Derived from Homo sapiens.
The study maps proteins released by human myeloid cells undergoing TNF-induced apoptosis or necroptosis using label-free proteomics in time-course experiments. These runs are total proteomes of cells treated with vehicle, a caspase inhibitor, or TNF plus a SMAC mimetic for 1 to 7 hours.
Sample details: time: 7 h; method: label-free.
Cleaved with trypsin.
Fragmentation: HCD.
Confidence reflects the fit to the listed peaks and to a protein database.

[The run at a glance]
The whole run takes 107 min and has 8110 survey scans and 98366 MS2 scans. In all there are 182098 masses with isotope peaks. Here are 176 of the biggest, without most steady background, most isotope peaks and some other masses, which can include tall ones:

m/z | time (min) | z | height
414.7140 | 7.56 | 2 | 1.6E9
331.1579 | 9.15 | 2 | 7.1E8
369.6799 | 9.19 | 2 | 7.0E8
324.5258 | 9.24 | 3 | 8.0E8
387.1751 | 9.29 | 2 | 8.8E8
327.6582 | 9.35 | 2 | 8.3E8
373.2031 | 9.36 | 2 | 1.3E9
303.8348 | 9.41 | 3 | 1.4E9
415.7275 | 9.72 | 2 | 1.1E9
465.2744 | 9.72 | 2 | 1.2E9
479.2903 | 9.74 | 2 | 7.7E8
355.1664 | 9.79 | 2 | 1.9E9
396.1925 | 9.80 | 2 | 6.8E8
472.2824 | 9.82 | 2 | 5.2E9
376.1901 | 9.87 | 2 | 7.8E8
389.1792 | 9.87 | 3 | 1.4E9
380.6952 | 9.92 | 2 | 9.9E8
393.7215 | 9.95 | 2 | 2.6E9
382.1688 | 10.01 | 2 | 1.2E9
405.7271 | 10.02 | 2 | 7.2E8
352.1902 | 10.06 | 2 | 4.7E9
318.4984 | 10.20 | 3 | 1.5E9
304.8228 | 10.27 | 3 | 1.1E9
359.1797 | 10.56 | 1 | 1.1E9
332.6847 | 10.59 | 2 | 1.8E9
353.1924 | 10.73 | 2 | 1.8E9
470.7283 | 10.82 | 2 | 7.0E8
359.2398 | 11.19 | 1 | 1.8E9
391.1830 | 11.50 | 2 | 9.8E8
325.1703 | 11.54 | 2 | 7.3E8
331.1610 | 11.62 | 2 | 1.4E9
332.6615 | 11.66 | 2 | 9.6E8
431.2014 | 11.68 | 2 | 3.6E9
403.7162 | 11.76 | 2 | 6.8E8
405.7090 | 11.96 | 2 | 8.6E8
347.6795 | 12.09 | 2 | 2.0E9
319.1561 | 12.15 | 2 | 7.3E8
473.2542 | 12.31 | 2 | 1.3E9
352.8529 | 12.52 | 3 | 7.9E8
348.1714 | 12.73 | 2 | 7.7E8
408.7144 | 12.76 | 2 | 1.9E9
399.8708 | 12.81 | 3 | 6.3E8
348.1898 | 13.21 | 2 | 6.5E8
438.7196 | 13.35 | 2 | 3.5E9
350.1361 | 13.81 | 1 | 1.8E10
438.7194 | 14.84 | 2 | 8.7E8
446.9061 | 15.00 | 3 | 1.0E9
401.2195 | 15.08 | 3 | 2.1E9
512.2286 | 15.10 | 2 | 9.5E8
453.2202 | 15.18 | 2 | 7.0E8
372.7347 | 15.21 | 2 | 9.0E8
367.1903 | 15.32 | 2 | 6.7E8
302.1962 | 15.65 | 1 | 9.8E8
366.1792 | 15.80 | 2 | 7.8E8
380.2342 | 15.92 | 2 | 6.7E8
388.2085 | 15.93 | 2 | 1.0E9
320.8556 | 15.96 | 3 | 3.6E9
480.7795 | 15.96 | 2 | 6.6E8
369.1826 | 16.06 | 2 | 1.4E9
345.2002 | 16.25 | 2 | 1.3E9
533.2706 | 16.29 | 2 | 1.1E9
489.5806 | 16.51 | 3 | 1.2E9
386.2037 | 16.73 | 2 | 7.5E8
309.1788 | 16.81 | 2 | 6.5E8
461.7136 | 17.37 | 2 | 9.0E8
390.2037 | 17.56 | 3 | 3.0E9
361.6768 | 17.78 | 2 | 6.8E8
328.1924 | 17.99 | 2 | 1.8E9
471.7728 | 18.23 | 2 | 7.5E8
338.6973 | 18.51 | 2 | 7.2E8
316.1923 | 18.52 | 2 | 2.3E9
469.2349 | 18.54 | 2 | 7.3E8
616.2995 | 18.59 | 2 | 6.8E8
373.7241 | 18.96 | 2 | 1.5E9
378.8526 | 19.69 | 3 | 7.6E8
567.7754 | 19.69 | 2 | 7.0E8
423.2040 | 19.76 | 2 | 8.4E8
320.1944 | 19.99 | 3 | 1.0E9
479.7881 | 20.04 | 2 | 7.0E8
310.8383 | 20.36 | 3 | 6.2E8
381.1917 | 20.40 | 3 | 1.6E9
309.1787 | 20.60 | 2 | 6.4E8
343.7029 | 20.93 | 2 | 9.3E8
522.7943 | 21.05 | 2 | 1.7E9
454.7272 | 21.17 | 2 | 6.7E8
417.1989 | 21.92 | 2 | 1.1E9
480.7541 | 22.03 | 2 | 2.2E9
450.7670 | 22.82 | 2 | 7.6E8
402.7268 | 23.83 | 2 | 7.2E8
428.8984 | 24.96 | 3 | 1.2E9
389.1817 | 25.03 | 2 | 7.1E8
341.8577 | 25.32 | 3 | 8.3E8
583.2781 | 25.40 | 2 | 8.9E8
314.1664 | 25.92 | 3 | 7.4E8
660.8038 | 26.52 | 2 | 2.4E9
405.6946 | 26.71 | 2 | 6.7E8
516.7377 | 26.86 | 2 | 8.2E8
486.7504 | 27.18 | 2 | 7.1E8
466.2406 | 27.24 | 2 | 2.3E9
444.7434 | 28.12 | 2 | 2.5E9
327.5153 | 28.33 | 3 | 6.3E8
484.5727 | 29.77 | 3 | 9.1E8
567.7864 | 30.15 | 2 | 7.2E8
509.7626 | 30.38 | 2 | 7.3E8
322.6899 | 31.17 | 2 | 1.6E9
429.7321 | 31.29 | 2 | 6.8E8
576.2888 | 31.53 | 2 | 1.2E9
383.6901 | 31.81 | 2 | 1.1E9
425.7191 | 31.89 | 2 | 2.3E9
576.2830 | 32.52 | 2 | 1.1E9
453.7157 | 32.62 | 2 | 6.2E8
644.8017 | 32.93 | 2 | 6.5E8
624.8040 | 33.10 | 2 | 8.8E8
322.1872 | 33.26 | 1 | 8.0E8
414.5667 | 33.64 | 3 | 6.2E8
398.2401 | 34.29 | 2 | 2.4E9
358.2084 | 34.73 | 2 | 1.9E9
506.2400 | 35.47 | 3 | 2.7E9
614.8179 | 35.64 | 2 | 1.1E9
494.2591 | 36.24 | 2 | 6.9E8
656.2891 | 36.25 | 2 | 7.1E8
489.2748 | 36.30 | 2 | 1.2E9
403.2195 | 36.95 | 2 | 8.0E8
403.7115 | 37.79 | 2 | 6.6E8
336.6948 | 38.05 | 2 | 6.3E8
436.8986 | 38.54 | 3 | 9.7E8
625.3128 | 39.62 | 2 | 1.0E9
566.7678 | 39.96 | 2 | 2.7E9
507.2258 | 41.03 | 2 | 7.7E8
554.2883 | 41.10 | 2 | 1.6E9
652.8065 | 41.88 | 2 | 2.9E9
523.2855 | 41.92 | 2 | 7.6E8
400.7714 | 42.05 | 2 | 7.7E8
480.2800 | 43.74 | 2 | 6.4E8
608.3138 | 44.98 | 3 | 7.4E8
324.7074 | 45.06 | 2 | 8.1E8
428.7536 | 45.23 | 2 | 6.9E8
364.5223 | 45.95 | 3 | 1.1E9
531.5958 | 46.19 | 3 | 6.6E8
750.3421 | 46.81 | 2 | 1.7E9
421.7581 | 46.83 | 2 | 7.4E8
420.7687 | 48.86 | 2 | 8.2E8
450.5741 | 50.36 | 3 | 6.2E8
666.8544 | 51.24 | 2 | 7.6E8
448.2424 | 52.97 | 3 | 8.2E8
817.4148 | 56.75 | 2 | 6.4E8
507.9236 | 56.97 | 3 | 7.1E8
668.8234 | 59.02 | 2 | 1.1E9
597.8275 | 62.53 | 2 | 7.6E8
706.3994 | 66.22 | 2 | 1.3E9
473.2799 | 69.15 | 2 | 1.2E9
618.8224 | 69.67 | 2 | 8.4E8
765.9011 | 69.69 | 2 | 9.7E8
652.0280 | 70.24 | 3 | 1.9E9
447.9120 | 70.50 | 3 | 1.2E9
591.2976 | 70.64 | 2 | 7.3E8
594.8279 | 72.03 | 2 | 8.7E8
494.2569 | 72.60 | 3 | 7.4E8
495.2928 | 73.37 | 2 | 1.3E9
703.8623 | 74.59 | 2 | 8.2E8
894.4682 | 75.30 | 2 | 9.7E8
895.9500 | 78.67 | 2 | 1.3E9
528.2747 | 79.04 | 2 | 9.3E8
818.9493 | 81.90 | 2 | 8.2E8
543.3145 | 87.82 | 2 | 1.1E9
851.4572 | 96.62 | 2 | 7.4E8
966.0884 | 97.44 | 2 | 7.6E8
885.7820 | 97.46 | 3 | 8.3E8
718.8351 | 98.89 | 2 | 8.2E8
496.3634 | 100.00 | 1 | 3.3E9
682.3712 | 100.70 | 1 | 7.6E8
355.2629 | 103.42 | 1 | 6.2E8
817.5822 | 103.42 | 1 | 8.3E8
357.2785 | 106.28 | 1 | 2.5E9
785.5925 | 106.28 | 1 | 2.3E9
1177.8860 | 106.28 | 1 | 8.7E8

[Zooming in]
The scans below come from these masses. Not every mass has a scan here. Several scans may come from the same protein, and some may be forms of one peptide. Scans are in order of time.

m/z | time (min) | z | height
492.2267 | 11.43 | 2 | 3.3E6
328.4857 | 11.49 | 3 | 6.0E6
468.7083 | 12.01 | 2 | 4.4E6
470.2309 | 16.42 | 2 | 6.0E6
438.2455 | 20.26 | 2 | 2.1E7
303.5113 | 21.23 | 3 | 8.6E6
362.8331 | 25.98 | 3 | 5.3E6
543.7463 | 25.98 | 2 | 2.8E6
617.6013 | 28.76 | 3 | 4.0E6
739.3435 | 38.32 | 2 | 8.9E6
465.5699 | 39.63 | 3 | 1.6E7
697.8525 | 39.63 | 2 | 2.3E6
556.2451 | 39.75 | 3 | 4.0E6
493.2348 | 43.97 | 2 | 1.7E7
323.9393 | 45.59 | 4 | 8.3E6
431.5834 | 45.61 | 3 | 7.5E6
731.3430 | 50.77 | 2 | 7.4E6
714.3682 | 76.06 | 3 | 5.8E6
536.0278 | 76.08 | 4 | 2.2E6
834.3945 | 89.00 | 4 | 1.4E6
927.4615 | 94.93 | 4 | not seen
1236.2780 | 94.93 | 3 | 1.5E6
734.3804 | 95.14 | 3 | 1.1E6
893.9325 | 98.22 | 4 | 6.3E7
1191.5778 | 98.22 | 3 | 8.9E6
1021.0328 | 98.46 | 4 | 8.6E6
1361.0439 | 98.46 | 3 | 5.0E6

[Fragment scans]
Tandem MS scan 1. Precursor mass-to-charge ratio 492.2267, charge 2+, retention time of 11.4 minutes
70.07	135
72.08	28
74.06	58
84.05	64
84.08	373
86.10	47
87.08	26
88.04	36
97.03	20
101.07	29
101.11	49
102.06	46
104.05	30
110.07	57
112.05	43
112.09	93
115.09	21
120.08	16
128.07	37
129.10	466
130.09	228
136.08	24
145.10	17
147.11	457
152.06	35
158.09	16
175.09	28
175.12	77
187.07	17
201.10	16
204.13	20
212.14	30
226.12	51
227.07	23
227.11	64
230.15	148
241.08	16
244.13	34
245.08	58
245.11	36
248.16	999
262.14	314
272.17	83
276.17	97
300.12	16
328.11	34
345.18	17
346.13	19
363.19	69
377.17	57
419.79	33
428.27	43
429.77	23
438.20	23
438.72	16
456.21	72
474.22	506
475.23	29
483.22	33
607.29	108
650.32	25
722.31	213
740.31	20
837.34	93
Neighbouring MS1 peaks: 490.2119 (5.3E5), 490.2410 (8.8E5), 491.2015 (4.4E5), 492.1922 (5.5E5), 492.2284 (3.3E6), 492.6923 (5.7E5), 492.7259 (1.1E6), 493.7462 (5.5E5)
Matched peaks:
y1 147.11
y2 262.14
y3 377.17
y6 740.31
b5 607.29
b6 722.31
b7 837.34
y1-18 129.10
y1-17 130.09
y2-17 245.11
b2-17 227.11
b4-17 475.23
precursor-18^2 483.22
T immonium 74.06
K-17 immonium 84.08
D immonium 88.04
K immonium 101.11
R-17 immonium 112.09
F immonium 120.08
Best hit: SRFTDDDK
Confidence: 95%

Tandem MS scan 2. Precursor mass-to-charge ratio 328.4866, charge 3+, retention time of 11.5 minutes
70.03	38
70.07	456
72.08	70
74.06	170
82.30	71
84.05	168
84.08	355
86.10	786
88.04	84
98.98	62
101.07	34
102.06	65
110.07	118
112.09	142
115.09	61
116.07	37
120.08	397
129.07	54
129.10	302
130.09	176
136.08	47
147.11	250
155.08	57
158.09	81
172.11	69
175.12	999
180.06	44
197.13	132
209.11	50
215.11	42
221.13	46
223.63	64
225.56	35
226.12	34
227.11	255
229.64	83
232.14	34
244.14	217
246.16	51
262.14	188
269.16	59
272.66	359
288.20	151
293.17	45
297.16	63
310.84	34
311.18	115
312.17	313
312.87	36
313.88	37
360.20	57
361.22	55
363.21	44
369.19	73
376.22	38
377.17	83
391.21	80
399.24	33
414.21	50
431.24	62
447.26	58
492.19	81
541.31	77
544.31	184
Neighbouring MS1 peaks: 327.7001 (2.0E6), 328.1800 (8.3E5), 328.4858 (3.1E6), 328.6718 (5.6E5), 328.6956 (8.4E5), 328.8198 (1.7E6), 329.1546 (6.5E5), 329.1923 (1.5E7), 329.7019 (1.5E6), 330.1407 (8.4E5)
The same neutral mass as scan 1, in a different charge state and at about the same time. Shared peaks include scan 1's y1, y2 and y3.
Matched peaks:
y1 147.11
y1^2 74.06
y2 262.14
y3 377.17
y4 492.19
b2 244.14
b3 391.21
y1-18 129.10
y1-17 130.09
b2-17 227.11
a3 363.21
K-17 immonium 84.08
D immonium 88.04
R-17 immonium 112.09
F immonium 120.08
Best hit: SRFTDDDK
Confidence: 99%

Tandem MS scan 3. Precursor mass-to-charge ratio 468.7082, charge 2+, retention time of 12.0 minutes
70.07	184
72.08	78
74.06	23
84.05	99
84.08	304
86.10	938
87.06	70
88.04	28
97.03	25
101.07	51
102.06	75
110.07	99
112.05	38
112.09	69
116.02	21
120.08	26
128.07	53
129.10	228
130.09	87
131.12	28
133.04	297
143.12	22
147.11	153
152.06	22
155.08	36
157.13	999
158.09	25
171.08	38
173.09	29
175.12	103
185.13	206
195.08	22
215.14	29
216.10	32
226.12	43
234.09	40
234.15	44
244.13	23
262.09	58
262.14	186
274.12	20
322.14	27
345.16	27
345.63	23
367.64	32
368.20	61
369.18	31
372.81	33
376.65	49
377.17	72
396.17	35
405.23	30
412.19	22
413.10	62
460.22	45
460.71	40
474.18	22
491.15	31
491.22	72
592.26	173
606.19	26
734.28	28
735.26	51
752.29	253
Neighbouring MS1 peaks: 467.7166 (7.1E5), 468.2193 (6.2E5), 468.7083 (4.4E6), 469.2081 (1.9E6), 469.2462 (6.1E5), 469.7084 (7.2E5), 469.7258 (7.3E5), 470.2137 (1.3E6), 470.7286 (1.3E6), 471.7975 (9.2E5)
Matched peaks:
y1 147.11
y2 262.14
y3 377.17
y5 592.26
y6 752.29
y6^2 376.65
b2 185.13
b3 345.16
y1-18 129.10
y1-17 130.09
y2-18 244.13
y4-17 474.18
y6-18 734.28
y6-17 735.26
y6-18^2 367.64
a2 157.13
internal TN 216.10
internal LC[Carbamidomethyl] 274.12
T immonium 74.06
K-17 immonium 84.08
L/I immonium 86.10
N immonium 87.06
D immonium 88.04
C(cam) immonium 133.04
Best hit: ALC[Carbamidomethyl]TNDDK
Confidence: 95%

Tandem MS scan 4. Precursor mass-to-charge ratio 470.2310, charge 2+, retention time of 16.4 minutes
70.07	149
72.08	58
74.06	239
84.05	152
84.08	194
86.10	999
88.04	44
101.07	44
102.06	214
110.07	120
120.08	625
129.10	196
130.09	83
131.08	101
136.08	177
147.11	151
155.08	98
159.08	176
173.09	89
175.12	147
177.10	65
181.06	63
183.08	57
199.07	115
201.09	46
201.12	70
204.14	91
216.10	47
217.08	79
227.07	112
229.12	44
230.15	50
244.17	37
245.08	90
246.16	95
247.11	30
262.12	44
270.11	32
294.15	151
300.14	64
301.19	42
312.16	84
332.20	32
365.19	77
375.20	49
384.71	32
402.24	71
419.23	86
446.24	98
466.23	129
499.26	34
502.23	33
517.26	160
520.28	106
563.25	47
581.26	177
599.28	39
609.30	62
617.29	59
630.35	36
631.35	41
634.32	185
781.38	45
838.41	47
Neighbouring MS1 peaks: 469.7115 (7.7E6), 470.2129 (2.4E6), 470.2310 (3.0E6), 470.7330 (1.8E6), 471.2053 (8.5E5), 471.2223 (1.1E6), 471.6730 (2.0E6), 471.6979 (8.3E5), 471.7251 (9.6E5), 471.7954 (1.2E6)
Matched peaks:
y1 147.11
y2 204.14
y3 332.20
y4 419.23
y5 520.28
y6 634.32
y7 781.38
y8 838.41
b2 159.08
y1-18 129.10
y1-17 130.09
y6-17 617.29
a1 74.06
a2 131.08
Q-17 immonium 84.05
K-17 immonium 84.08
Q immonium 101.07
F immonium 120.08
Best hit: TGFNTSQGK
Confidence: 99%

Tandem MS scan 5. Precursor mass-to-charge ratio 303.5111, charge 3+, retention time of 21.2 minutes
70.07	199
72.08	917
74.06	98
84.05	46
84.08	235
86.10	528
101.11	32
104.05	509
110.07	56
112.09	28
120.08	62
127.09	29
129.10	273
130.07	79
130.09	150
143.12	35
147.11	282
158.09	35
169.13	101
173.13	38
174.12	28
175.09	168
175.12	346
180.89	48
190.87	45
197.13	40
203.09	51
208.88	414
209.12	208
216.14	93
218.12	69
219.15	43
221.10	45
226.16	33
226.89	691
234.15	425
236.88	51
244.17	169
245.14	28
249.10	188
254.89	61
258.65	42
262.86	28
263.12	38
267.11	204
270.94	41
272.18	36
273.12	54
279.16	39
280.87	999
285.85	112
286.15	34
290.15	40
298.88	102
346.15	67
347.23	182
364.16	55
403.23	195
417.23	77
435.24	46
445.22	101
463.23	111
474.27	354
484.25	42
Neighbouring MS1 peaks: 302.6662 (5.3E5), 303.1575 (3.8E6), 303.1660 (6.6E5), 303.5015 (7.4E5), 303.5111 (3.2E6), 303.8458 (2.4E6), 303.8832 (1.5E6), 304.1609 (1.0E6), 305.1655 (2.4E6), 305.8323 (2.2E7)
Matched peaks:
y1 147.11
y1^2 74.06
y2 234.15
y3 347.23
y3^2 174.12
b2 267.11
b3 364.16
b4 463.23
y1-18 129.10
y1-17 130.09
y2-18 216.14
b2-18 249.10
b3-18 346.15
b4-18 445.22
a4 435.24
P immonium 70.07
V immonium 72.08
E-18 immonium 84.05
K-17 immonium 84.08
L/I immonium 86.10
K immonium 101.11
H immonium 110.07
Best hit: EHPVVISK
Confidence: 99%

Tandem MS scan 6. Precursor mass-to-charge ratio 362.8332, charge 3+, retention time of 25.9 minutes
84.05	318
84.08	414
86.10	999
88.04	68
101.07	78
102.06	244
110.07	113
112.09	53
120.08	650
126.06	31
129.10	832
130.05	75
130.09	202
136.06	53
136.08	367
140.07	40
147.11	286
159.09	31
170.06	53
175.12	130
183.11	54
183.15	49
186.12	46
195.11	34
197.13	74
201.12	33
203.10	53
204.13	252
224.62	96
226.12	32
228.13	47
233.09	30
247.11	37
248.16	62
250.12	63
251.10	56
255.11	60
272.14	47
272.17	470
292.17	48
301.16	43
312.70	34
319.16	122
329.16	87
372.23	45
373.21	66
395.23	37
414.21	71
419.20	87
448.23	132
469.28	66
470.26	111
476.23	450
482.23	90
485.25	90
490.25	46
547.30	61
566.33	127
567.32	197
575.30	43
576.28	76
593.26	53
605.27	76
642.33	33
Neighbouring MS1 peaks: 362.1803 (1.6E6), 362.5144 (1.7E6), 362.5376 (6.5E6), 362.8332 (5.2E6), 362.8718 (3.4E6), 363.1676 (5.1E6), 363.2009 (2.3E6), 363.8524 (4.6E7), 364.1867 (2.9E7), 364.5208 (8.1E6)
Matched peaks:
y1 147.11
y2 204.13
y3 319.16
y4 482.23
b2 272.14
b3 329.16
b4 476.23
b5 605.27
y1-18 129.10
y1-17 130.09
y2-18 186.12
y5-18 593.26
b2-17 255.11
a1 88.04
a3 301.16
a4 448.23
internal RGFE 490.25
E-18 immonium 84.05
K-17 immonium 84.08
E immonium 102.06
R-17 immonium 112.09
F immonium 120.08
Y immonium 136.08
Best hit: DRGFEYDGK
Confidence: 99%

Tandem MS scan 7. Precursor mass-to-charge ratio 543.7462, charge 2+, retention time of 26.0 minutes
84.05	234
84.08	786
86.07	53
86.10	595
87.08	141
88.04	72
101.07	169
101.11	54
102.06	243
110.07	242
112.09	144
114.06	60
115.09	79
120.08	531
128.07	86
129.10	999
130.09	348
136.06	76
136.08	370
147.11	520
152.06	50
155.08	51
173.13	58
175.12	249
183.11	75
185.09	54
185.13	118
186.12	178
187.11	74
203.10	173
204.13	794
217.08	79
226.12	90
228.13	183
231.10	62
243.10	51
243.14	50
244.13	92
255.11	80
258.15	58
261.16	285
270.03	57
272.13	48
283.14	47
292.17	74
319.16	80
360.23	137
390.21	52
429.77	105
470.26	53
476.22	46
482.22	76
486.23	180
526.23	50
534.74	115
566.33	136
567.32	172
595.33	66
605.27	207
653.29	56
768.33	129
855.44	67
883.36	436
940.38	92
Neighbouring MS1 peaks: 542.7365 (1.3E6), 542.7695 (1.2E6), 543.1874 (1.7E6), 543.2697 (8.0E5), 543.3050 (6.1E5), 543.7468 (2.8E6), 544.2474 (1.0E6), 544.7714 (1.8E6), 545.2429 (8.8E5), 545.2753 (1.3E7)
The same neutral mass as scan 6, at another charge and at about the same time. Shared peaks include scan 6's b2, b4, b5, y1, y2, y3 and y4.
Matched peaks:
y1 147.11
y2 204.13
y3 319.16
y4 482.22
y8^2 486.23
b2 272.13
b4 476.22
b5 605.27
b6 768.33
b7 883.36
b8 940.38
y1-18 129.10
y1-17 130.09
y2-18 186.12
y2-17 187.11
b2-17 255.11
a1 88.04
precursor-18^2 534.74
E-18 immonium 84.05
K-17 immonium 84.08
K immonium 101.11
E immonium 102.06
R-17 immonium 112.09
F immonium 120.08
Y immonium 136.08
Best hit: DRGFEYDGK
Confidence: 99%

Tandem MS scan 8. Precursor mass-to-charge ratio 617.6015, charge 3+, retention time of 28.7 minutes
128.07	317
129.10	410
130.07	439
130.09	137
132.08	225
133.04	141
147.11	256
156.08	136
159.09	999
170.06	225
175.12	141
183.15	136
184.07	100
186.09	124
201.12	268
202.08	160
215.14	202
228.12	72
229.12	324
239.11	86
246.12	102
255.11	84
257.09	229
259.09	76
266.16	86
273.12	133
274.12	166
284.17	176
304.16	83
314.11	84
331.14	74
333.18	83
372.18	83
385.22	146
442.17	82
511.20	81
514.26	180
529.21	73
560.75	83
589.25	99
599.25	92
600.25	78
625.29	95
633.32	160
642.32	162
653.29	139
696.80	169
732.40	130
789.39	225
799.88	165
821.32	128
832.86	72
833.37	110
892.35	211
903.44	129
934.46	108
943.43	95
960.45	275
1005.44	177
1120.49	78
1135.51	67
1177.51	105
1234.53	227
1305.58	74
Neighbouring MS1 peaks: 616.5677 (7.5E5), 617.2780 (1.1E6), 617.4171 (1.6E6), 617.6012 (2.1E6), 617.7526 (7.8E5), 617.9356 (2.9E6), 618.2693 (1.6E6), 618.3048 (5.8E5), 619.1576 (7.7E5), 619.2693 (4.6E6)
Matched peaks:
y1 147.11
y2 284.17
y3 385.22
y4 514.26
y5 642.32
y6 789.39
y7 903.44
y8 960.45
y9 1120.49
y9^2 560.75
y10 1177.51
y10^2 589.25
y11 1234.53
y12 1305.58
y12^2 653.29
y13^2 696.80
y16^2 832.86
b2 274.12
b3 331.14
y1-18 129.10
y1-17 130.09
y2-18 266.16
y5-17 625.29
y8-17 943.43
b4-17 442.17
b5-17 529.21
b6-18 599.25
b6-17 600.25
a2 246.12
internal GQ 186.09
internal TH 239.11
internal SGQ-18 255.11
internal SGQ 273.12
C(cam) immonium 133.04
W immonium 159.09
y16^2 isotope 833.37
Best hit: WSGQSAGGC[Carbamidomethyl]GNFQETHK
Confidence: 99%

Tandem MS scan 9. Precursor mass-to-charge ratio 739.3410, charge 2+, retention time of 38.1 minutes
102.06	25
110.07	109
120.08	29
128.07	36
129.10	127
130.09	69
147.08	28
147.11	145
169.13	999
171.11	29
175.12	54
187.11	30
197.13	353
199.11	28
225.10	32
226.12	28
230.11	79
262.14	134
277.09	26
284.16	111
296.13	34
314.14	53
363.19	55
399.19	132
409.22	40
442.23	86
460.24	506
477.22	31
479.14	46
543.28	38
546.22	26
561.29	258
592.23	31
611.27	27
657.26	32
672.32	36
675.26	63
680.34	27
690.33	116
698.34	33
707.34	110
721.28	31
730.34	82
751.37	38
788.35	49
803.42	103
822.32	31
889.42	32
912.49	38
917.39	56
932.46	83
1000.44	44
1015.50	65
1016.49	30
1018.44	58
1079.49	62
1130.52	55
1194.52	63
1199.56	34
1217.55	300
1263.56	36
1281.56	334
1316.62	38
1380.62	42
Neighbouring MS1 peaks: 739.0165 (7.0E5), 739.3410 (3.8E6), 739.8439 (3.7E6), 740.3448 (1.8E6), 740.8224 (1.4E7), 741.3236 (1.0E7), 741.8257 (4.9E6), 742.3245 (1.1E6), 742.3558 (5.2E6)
Matched peaks:
y1 147.11
y2 262.14
y3 363.19
y4 460.24
y5 561.29
y6 690.33
y7 803.42
y8 932.46
y9 1079.49
y10 1194.52
y11 1281.56
y12 1380.62
b2 197.13
b3 284.16
b4 399.19
b5 546.22
b7 788.35
b8 917.39
b9 1018.44
y1-18 129.10
y1-17 130.09
y4-18 442.23
y5-18 543.28
y6-18 672.32
y9-64 1015.50
y10-64 1130.52
y11-64 1217.55
y12-64 1316.62
b6-64 611.27
b6-18 657.26
b9-18 1000.44
a2 169.13
precursor-64^2 707.34
precursor-18^2 730.34
internal TP-28 171.11
internal VS 187.11
internal TP 199.11
internal M[Oxidation]E 277.09
internal PTD-18 296.13
internal PTD 314.14
internal SDM[Oxidation]E 479.14
E immonium 102.06
Best hit: PVSDM[Oxidation]ELETPTDK
Confidence: 99%

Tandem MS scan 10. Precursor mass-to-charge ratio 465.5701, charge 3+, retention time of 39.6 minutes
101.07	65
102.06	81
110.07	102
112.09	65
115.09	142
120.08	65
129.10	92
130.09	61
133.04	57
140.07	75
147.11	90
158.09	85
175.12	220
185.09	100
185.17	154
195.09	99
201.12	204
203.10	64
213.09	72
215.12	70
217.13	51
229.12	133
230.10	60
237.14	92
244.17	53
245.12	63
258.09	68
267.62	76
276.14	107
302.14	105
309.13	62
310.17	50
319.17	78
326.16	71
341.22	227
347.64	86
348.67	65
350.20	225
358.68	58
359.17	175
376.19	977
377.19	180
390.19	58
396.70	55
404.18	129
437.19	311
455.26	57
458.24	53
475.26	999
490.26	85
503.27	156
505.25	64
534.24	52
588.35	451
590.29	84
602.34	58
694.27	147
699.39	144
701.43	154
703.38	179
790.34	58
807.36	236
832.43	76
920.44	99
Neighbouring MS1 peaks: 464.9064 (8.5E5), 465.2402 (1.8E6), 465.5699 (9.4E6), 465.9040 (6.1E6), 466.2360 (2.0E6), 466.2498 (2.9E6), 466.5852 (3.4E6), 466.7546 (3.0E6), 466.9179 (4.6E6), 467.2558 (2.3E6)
Matched peaks:
y1 175.12
y3 319.17
y4 376.19
y5 475.26
y6 588.35
y7 701.43
b2 195.09
b3 309.13
b4 437.19
b5 534.24
b5^2 267.62
b6 694.27
b6^2 347.64
b7 807.36
b7^2 404.18
b8 920.44
y1-17 158.09
y2-17 215.12
y4-17 359.17
y5-17 458.24
b7-17 790.34
internal PC[Carbamidomethyl]-28 230.10
internal PC[Carbamidomethyl] 258.09
Q immonium 101.07
H immonium 110.07
R-17 immonium 112.09
C(cam) immonium 133.04
Best hit: GHNQPC[Carbamidomethyl]LLVGSGR
Confidence: 99%

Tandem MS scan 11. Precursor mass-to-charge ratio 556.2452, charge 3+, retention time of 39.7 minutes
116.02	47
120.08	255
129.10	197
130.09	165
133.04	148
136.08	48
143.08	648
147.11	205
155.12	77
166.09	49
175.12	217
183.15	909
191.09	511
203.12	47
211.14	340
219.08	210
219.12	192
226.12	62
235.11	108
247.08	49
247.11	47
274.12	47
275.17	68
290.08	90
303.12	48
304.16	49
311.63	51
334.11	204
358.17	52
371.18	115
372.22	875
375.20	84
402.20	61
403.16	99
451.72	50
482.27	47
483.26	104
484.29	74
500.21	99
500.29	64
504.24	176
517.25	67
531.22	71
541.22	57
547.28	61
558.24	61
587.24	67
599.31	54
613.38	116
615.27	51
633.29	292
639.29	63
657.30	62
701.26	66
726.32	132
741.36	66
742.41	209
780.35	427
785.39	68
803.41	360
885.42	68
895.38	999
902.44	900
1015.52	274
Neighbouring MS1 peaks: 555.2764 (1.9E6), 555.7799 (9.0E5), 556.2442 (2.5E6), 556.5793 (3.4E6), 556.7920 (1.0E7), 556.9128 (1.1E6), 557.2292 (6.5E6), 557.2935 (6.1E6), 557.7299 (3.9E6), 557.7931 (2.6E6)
Matched peaks:
y1 147.11
y4 484.29
y5 599.31
y7 803.41
y7^2 402.20
b2 247.11
y1-18 129.10
y1-17 130.09
y7-18 785.39
b5-64 541.22
b6-64 701.26
a2 219.12
F immonium 120.08
C(cam) immonium 133.04
Best hit: M[Oxidation]VDENC[Carbamidomethyl]VGFDHTVK
Confidence: 85%

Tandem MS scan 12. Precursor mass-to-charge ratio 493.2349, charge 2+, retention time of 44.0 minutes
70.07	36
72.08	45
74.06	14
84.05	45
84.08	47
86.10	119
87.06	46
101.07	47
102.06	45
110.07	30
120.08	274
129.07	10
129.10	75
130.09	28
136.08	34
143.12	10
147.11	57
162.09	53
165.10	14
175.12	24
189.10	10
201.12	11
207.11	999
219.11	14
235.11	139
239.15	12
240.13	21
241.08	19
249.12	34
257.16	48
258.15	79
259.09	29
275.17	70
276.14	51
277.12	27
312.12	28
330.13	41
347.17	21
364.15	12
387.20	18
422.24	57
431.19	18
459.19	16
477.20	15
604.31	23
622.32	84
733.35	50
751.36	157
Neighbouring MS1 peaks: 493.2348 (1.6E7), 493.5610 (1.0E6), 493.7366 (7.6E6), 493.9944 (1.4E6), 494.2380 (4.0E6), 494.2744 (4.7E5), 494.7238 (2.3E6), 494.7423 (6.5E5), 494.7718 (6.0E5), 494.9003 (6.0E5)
Matched peaks:
y1 147.11
y2 275.17
y3 422.24
y5 622.32
y6 751.36
b2 235.11
b3 364.15
y1-18 129.10
y1-17 130.09
y2-18 257.16
y2-17 258.15
y5-18 604.31
y6-18 733.35
a2 207.11
internal AF 219.11
internal EE-18 241.08
internal FE-28 249.12
internal EE 259.09
internal FQ 276.14
internal FE 277.12
internal EEA-18 312.12
internal EEA 330.13
internal AFQ 347.17
internal FEEA 477.20
E-18 immonium 84.05
K-17 immonium 84.08
Q immonium 101.07
E immonium 102.06
F immonium 120.08
Best hit: SFEEAFQK
Confidence: 99%

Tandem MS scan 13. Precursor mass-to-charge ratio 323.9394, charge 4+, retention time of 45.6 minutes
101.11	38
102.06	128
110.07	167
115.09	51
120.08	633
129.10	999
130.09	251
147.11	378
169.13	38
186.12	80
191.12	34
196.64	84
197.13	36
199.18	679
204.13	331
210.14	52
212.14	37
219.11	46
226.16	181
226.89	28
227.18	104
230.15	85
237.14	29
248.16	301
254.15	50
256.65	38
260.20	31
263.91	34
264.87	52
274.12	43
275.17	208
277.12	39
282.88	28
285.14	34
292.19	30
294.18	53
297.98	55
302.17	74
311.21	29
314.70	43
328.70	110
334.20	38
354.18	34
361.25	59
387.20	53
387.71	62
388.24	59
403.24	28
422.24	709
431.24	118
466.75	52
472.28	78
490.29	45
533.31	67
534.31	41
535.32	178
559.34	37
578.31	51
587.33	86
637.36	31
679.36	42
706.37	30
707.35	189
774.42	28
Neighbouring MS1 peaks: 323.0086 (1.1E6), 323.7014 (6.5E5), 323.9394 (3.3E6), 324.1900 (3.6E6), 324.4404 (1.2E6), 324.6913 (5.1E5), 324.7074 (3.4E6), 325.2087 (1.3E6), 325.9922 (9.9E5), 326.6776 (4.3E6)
Matched peaks:
y1 147.11
y2 248.16
y3 361.25
y4 490.29
y5 637.36
y6 774.42
y6^2 387.71
b2 226.16
b6^2 328.70
b8^2 466.75
y1-18 129.10
y1-17 130.09
y2-18 230.15
y4-18 472.28
y4-17^2 237.14
internal PPV 294.18
internal PPVH 431.24
internal PPVHF 578.31
internal PPVHFE 707.35
K immonium 101.11
E immonium 102.06
H immonium 110.07
F immonium 120.08
Best hit: PKPPVHFEITK
Confidence: 99%

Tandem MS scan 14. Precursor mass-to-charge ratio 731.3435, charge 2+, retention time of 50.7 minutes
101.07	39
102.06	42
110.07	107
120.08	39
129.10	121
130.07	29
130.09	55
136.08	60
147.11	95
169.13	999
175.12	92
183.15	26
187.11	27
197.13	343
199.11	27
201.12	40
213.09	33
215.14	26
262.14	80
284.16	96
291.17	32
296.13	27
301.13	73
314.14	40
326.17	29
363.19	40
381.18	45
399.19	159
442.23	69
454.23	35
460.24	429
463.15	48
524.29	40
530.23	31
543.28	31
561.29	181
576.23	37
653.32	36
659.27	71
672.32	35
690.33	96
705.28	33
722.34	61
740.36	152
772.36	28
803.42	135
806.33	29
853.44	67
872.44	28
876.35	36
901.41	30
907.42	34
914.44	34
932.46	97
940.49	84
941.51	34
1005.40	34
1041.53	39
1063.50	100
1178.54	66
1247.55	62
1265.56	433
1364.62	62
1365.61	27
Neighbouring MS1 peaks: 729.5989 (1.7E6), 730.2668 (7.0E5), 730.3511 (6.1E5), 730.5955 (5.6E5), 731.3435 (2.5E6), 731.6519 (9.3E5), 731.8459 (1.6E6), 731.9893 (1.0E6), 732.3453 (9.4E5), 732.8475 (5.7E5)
Against scan 9, this peptide measures about 16.00 Da lighter. Shared peaks include that scan's y1, y2, y3, y4, y5, y6, y7 and y8. Moved by the same mass: scan 9's b5 to 530.23, b7 to 772.36, b8 to 901.41, y9 to 1063.50, y11 to 1265.56.
Matched peaks:
y1 147.11
y2 262.14
y3 363.19
y4 460.24
y5 561.29
y6 690.33
y7 803.42
y8 932.46
y9 1063.50
y11 1265.56
y12 1364.62
b2 197.13
b3 284.16
b4 399.19
b5 530.23
b6 659.27
b7 772.36
b8 901.41
y1-18 129.10
y1-17 130.09
y4-18 442.23
y5-18 543.28
y6-18 672.32
y8-18 914.44
y11-18 1247.55
b4-18 381.18
a2 169.13
precursor-18^2 722.34
internal VS 187.11
internal TP 199.11
internal PTD-18 296.13
internal PTD 314.14
internal SDME 463.15
E immonium 102.06
Best hit: PVSDMELETPTDK
Confidence: 99%

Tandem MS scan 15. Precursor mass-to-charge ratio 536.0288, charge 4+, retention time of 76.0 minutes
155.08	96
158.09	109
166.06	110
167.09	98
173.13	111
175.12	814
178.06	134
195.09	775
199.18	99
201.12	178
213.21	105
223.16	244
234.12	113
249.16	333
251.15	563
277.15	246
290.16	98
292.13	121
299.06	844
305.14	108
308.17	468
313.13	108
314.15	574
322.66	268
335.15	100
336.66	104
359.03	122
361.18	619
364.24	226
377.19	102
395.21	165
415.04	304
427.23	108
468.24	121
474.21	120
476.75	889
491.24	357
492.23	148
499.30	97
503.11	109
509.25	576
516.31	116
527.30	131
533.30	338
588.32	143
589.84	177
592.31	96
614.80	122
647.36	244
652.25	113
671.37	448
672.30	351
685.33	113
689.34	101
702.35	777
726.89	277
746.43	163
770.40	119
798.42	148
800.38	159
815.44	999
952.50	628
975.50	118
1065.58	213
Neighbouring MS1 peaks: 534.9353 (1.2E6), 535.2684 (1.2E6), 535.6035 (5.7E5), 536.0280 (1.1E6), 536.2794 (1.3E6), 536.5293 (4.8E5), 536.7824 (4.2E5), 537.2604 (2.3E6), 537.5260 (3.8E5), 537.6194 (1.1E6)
Matched peaks:
y1 175.12
y3 361.18
y5 588.32
y6 702.35
y7 815.44
y8 952.50
y8^2 476.75
y9 1065.58
y9^2 533.30
y10^2 589.84
y11^2 671.37
b2 195.09
b3 308.17
b4 395.21
b5 509.25
b6^2 336.66
b7 800.38
y1-17 158.09
y6-17 685.33
y7-17 798.42
y8-17^2 468.24
y12-17^2 726.89
b4-18 377.19
b5-18 491.24
a2 167.09
internal LS-28 173.13
internal LS 201.12
internal HL-28 223.16
internal YL-28 249.16
internal HL 251.15
internal YL 277.15
internal YQ 292.13
internal LLH 364.24
internal YLLH 527.30
Best hit: GHLSNYQYLLHLNNLADR
Confidence: 99%

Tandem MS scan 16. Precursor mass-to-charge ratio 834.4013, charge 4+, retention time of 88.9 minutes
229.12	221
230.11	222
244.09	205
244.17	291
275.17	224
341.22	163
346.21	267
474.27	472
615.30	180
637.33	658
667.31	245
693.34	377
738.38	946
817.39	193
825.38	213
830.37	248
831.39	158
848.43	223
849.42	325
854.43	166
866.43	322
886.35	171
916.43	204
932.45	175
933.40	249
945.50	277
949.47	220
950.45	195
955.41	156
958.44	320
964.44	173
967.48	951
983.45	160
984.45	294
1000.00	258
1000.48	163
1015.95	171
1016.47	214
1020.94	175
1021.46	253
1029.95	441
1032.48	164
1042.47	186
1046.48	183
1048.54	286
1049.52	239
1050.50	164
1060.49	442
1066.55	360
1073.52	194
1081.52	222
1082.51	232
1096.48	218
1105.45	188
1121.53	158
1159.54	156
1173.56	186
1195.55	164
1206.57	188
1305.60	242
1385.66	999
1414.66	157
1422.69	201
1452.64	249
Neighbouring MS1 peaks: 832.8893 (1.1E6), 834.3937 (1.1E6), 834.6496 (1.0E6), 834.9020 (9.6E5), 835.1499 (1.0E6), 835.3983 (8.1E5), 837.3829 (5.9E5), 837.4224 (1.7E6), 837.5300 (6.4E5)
Matched peaks:
y3 275.17
y4 346.21
y6 474.27
y7 637.33
y8 738.38
y9 866.43
y10 967.48
y11 1066.55
y21^2 1081.52
y27^3 950.45
b2 229.12
b6 615.30
b8 817.39
b10 1060.49
b11 1173.56
b19^2 1029.95
y9-18 848.43
y9-17 849.42
y10-18 949.47
y11-18 1048.54
y11-17 1049.52
y19-18^2 958.44
y20-17^2 1016.47
b10-18 1042.47
b19-18^2 1020.94
internal TQ 230.11
internal NE 244.09
Best hit: LDGSLETTNEILDSASHDC[Carbamidomethyl]PLVTQTYGAAAGK
Confidence: 90%

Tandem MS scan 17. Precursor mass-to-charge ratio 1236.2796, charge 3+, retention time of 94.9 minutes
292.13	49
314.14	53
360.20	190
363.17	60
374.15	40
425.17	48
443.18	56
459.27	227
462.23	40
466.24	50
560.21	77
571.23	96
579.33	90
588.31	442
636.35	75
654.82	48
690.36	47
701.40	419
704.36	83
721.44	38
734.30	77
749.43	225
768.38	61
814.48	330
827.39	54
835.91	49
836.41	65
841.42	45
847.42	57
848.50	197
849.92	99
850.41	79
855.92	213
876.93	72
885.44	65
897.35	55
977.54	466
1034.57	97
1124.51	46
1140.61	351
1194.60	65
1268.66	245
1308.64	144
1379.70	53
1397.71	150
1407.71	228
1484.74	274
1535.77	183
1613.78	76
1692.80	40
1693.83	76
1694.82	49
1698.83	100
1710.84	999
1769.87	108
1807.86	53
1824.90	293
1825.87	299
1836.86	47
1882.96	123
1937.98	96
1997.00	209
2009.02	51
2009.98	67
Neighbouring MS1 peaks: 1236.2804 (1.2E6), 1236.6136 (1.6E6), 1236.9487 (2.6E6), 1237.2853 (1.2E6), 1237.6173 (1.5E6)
Matched peaks:
y3 360.20
y4 459.27
y5 588.31
y6 701.40
y7 814.48
y8 977.54
y9 1140.61
y10 1268.66
y11 1397.71
y12 1484.74
y13 1613.78
y14 1710.84
y14^2 855.92
y15 1824.90
y16 1937.98
b4 466.24
b5 579.33
b6 636.35
b7 749.43
b8 848.50
b10 1034.57
b11 1194.60
b12 1308.64
b12^2 654.82
b13 1407.71
b13^2 704.36
b14 1535.77
b14^2 768.38
b15 1698.83
b15^2 849.92
b16 1769.87
b16^2 885.44
b17 1882.96
b18 1997.00
y11-18 1379.70
y14-17^2 847.42
y15-17 1807.86
b16-17^2 876.93
a7 721.44
internal QY 292.13
internal PES 314.14
internal QYA 363.17
internal C[Carbamidomethyl]NV 374.15
internal PESE 443.18
internal VQYA 462.23
internal PESEQ 571.23
internal PESEQY 734.30
Best hit: VTQHLGIVGEC[Carbamidomethyl]NVQYALNPESEQYYIIEVNAR
Confidence: 99%

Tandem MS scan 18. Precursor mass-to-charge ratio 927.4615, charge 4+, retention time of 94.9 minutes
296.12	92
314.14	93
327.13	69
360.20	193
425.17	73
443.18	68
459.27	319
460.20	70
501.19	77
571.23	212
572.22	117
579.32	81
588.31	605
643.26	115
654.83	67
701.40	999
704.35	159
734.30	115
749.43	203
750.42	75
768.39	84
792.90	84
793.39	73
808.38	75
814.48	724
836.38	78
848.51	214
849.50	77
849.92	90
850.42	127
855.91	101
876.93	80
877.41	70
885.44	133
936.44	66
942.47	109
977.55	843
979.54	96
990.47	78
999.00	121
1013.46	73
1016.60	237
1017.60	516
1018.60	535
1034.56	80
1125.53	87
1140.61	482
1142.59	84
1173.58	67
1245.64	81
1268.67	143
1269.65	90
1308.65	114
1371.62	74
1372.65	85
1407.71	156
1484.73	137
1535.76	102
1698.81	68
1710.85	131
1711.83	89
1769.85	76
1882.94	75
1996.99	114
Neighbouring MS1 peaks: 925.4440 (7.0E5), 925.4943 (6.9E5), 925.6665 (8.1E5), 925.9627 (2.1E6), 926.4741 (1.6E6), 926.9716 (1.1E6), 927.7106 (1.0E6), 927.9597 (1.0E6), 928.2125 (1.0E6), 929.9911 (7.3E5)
The same neutral mass as scan 17, at another charge and at about the same time. Recurring here: that scan's y6, y7, y8, y9, y10, y12, y14 and y14^2.
Matched peaks:
y3 360.20
y4 459.27
y5 588.31
y6 701.40
y7 814.48
y8 977.55
y9 1140.61
y10 1268.67
y12 1484.73
y14 1710.85
y14^2 855.91
b5 579.32
b7 749.43
b8 848.51
b10 1034.56
b12 1308.65
b12^2 654.83
b13 1407.71
b13^2 704.35
b14 1535.76
b14^2 768.39
b15 1698.81
b15^2 849.92
b16 1769.85
b16^2 885.44
b17 1882.94
b18 1996.99
b18^2 999.00
b16-17^2 876.93
b18-17^2 990.47
internal PES-18 296.12
internal PES 314.14
internal YY 327.13
internal PESE 443.18
internal PESEQY 734.30
b15^2 isotope 850.42
Best hit: VTQHLGIVGEC[Carbamidomethyl]NVQYALNPESEQYYIIEVNAR
Confidence: 99%

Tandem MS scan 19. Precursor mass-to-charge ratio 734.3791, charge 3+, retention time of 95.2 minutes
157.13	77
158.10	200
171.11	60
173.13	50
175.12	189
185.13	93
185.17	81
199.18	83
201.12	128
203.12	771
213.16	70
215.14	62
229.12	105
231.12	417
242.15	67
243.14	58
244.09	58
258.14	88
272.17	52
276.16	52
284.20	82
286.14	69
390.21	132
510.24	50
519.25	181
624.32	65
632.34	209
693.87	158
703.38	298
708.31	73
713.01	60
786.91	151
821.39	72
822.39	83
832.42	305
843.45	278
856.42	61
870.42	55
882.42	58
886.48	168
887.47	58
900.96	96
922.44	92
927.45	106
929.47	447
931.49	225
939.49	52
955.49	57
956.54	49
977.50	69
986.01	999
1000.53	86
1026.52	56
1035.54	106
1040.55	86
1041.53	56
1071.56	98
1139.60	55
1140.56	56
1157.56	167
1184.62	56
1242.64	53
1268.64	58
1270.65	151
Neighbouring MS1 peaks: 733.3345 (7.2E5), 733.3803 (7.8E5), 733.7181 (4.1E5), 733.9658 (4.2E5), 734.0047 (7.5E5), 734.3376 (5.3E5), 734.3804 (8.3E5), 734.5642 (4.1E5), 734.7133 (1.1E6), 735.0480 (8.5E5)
Matched peaks:
y1 175.12
y3 390.21
y4 519.25
y5 632.34
y6 703.38
y7 832.42
y8 931.49
y12^2 693.87
y14^2 786.91
y15^2 843.45
y16^2 900.96
y17^2 929.47
y18^2 986.01
y19^2 1035.54
b2 231.12
b11 1157.56
b12 1270.65
y18-17^2 977.50
a2 203.12
internal IA-28 157.13
internal LG 171.11
internal IA 185.13
internal VL-28 185.17
internal DI-28 201.12
internal VL 213.16
internal LE-28 215.14
internal DI 229.12
internal LE 243.14
internal AIV 284.20
internal LGD 286.14
Best hit: MVLGDIADRDAIVEALETNR
Confidence: 99%

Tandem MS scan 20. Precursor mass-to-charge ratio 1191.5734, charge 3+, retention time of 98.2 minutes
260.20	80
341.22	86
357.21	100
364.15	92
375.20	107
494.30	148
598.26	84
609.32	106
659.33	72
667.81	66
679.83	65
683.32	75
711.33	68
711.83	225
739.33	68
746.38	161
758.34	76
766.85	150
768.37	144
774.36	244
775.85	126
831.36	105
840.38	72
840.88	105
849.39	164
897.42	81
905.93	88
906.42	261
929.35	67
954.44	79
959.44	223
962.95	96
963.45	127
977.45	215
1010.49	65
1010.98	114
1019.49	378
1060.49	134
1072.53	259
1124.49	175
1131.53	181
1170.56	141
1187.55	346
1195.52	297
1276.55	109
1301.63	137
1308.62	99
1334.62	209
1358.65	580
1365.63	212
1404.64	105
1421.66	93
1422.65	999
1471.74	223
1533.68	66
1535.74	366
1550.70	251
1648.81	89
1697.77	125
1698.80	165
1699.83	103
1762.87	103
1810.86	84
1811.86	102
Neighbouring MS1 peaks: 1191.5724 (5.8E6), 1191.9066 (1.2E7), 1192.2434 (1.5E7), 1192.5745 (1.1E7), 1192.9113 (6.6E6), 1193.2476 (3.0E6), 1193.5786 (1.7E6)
Matched peaks:
y2 260.20
y4 494.30
y5 609.32
y6 746.38
y7 906.42
y8 977.45
y9 1124.49
y10 1195.52
y10^2 598.26
y11 1308.62
y12 1365.63
y12^2 683.32
y13 1422.65
y13^2 711.83
y14 1535.74
y14^2 768.37
y15 1648.81
y16 1762.87
b3 357.21
b7 774.36
b9 959.44
b10 1072.53
b11 1187.55
b12 1334.62
b12^2 667.81
b13 1421.66
b13^2 711.33
b14 1550.70
b14^2 775.85
b15 1697.77
b15^2 849.39
b16 1810.86
b16^2 905.93
b17^2 962.95
b18^2 1019.49
y9-64 1060.49
y10-64 1131.53
y12-64 1301.63
y13-64 1358.65
y13-64^2 679.83
y14-64 1471.74
b13-17 1404.64
b14-17 1533.68
b14-18^2 766.85
b15-18^2 840.38
b15-17^2 840.88
b16-17^2 897.42
b17-17^2 954.44
b18-18^2 1010.49
b18-17^2 1010.98
internal LNL 341.22
internal FSE 364.15
internal FLN 375.20
b17^2 isotope 963.45
b16 isotope 1811.86
Best hit: KLDTNSDGQLDFSEFLNLIGGLAM[Oxidation]AC[Carbamidomethyl]HDSFLK
Confidence: 99%

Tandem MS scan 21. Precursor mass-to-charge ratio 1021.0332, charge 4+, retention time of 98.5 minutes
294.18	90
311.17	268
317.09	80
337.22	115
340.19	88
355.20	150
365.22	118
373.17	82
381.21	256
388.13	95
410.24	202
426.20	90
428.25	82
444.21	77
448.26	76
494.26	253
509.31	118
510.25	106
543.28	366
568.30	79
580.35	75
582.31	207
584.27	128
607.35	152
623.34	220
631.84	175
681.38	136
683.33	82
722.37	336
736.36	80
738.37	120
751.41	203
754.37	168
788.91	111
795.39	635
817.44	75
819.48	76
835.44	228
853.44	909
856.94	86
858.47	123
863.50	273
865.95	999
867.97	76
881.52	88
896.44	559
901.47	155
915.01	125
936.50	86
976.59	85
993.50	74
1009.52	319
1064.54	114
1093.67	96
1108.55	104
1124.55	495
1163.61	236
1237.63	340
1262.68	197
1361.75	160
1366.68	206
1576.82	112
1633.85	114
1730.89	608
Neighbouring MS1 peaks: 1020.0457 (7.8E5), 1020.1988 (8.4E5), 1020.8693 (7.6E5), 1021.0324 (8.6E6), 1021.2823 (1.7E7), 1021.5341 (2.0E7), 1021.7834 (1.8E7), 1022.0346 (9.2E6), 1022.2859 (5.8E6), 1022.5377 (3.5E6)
Matched peaks:
y2 294.18
y3 381.21
y5 623.34
y6 738.37
y7 795.39
y8 896.44
y9 1009.52
y10 1124.55
y11 1237.63
y12 1366.68
y14 1576.82
y14^2 788.91
y16 1730.89
y16^2 865.95
y17^2 901.47
b5 428.25
b6 543.28
b8 754.37
b9 853.44
b11 1064.54
b12 1163.61
b13 1262.68
b14 1361.75
y16-18^2 856.94
b5-18 410.24
b8-18 736.36
b9-18 835.44
internal PNV 311.17
internal PLE 340.19
internal PGPL 365.22
internal DPNV 426.20
internal PGPLE 494.26
internal PNVVV 509.31
internal PLELD 568.30
internal PGPLEL 607.35
Best hit: VAVSADPNVPNVVVTGLTLVC[Carbamidomethyl]SSAPGPLELDLTGDLESFK
Confidence: 99%

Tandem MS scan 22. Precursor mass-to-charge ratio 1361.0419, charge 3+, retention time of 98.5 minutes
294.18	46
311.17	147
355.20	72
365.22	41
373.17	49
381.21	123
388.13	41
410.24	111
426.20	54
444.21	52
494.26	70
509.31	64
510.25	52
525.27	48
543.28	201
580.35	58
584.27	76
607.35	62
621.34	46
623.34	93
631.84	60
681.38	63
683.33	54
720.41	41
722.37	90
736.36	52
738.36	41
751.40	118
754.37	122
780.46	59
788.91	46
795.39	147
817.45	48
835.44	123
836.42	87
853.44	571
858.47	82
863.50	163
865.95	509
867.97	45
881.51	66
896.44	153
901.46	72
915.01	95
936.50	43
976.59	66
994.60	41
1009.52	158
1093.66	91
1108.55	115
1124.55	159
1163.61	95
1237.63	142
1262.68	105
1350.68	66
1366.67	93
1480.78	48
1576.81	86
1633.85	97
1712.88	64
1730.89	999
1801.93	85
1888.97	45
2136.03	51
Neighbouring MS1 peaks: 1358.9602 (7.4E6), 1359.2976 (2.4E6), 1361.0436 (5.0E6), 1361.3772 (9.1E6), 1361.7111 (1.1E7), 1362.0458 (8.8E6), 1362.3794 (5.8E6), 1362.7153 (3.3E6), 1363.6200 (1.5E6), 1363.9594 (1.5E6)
The same neutral mass as scan 21, in a different charge state and at about the same time. Recurring here: scan 21's y10, y11, y12, y14, y14^2, y16, y16^2 and y17^2.
Matched peaks:
y2 294.18
y3 381.21
y5 623.34
y6 738.36
y7 795.39
y8 896.44
y9 1009.52
y10 1124.55
y11 1237.63
y12 1366.67
y14 1576.81
y14^2 788.91
y16 1730.89
y16^2 865.95
y17 1801.93
y17^2 901.46
y18 1888.97
y20 2136.03
b6 543.28
b8 754.37
b9 853.44
b12 1163.61
b13 1262.68
y16-18 1712.88
b5-18 410.24
b6-18 525.27
b8-18 736.36
b9-18 835.44
internal PNV 311.17
internal PGPL 365.22
internal DPNV 426.20
internal PGPLE 494.26
internal PNVVV 509.31
internal PGPLEL 607.35
internal PNVPNV 621.34
internal PLELDL 681.38
Best hit: VAVSADPNVPNVVVTGLTLVC[Carbamidomethyl]SSAPGPLELDLTGDLESFK
Confidence: 99%

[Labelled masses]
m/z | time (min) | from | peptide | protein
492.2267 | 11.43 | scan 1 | SRFTDDDK | ARHGDIA
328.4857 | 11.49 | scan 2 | SRFTDDDK | ARHGDIA
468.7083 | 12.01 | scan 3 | ALC[Carbamidomethyl]TNDDK | ARHGAP35
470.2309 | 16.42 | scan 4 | TGFNTSQGK | ATP13A1
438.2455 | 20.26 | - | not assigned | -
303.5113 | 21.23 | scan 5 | EHPVVISK | CAD
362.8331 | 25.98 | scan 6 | DRGFEYDGK | NLN
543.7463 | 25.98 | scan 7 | DRGFEYDGK | NLN
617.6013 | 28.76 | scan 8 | WSGQSAGGC[Carbamidomethyl]GNFQETHK | CAPN7
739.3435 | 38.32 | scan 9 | PVSDM[Oxidation]ELETPTDK | CAD
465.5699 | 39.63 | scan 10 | GHNQPC[Carbamidomethyl]LLVGSGR | CAD
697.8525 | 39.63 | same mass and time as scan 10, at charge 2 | GHNQPC[Carbamidomethyl]LLVGSGR | CAD
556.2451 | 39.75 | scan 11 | M[Oxidation]VDENC[Carbamidomethyl]VGFDHTVK | CAD
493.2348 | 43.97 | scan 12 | SFEEAFQK | CAD
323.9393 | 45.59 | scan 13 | PKPPVHFEITK | ARHGAP35
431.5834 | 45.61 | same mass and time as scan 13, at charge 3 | PKPPVHFEITK | ARHGAP35
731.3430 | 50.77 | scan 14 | PVSDMELETPTDK | CAD
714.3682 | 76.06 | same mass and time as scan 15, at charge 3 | GHLSNYQYLLHLNNLADR | NSMAF
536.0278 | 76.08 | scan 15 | GHLSNYQYLLHLNNLADR | NSMAF
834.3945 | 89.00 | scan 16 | LDGSLETTNEILDSASHDC[Carbamidomethyl]PLVTQTYGAAAGK | WIPI2
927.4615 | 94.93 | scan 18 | VTQHLGIVGEC[Carbamidomethyl]NVQYALNPESEQYYIIEVNAR | CAD
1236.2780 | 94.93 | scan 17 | VTQHLGIVGEC[Carbamidomethyl]NVQYALNPESEQYYIIEVNAR | CAD
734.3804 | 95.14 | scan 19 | MVLGDIADRDAIVEALETNR | SNRK
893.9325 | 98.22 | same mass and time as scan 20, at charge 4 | KLDTNSDGQLDFSEFLNLIGGLAM[Oxidation]AC[Carbamidomethyl]HDSFLK | S100A11
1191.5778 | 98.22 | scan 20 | KLDTNSDGQLDFSEFLNLIGGLAM[Oxidation]AC[Carbamidomethyl]HDSFLK | S100A11
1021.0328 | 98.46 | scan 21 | VAVSADPNVPNVVVTGLTLVC[Carbamidomethyl]SSAPGPLELDLTGDLESFK | ARHGDIA
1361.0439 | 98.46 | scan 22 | VAVSADPNVPNVVVTGLTLVC[Carbamidomethyl]SSAPGPLELDLTGDLESFK | ARHGDIA

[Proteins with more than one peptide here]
- Scans 1, 2, 21 and 22: 2 peptides of Rho GDP-dissociation inhibitor 1 (ARHGDIA, P52565). These scans cover residues 59-98 and 179-186 of its 204 residues.
- Scans 3 and 13: 2 peptides of Rho GTPase-activating protein 35 (ARHGAP35, Q9NRY4). These scans cover residues 618-625 and 1043-1053 of its 1499 residues.
- Scans 5, 9, 10, 11, 12, 14, 17 and 18: 6 peptides of Multifunctional protein CAD (CAD, P27708). These scans cover residues 275-287, 655-686, 771-778, 782-808 and 1120-1127 of its 2225 residues.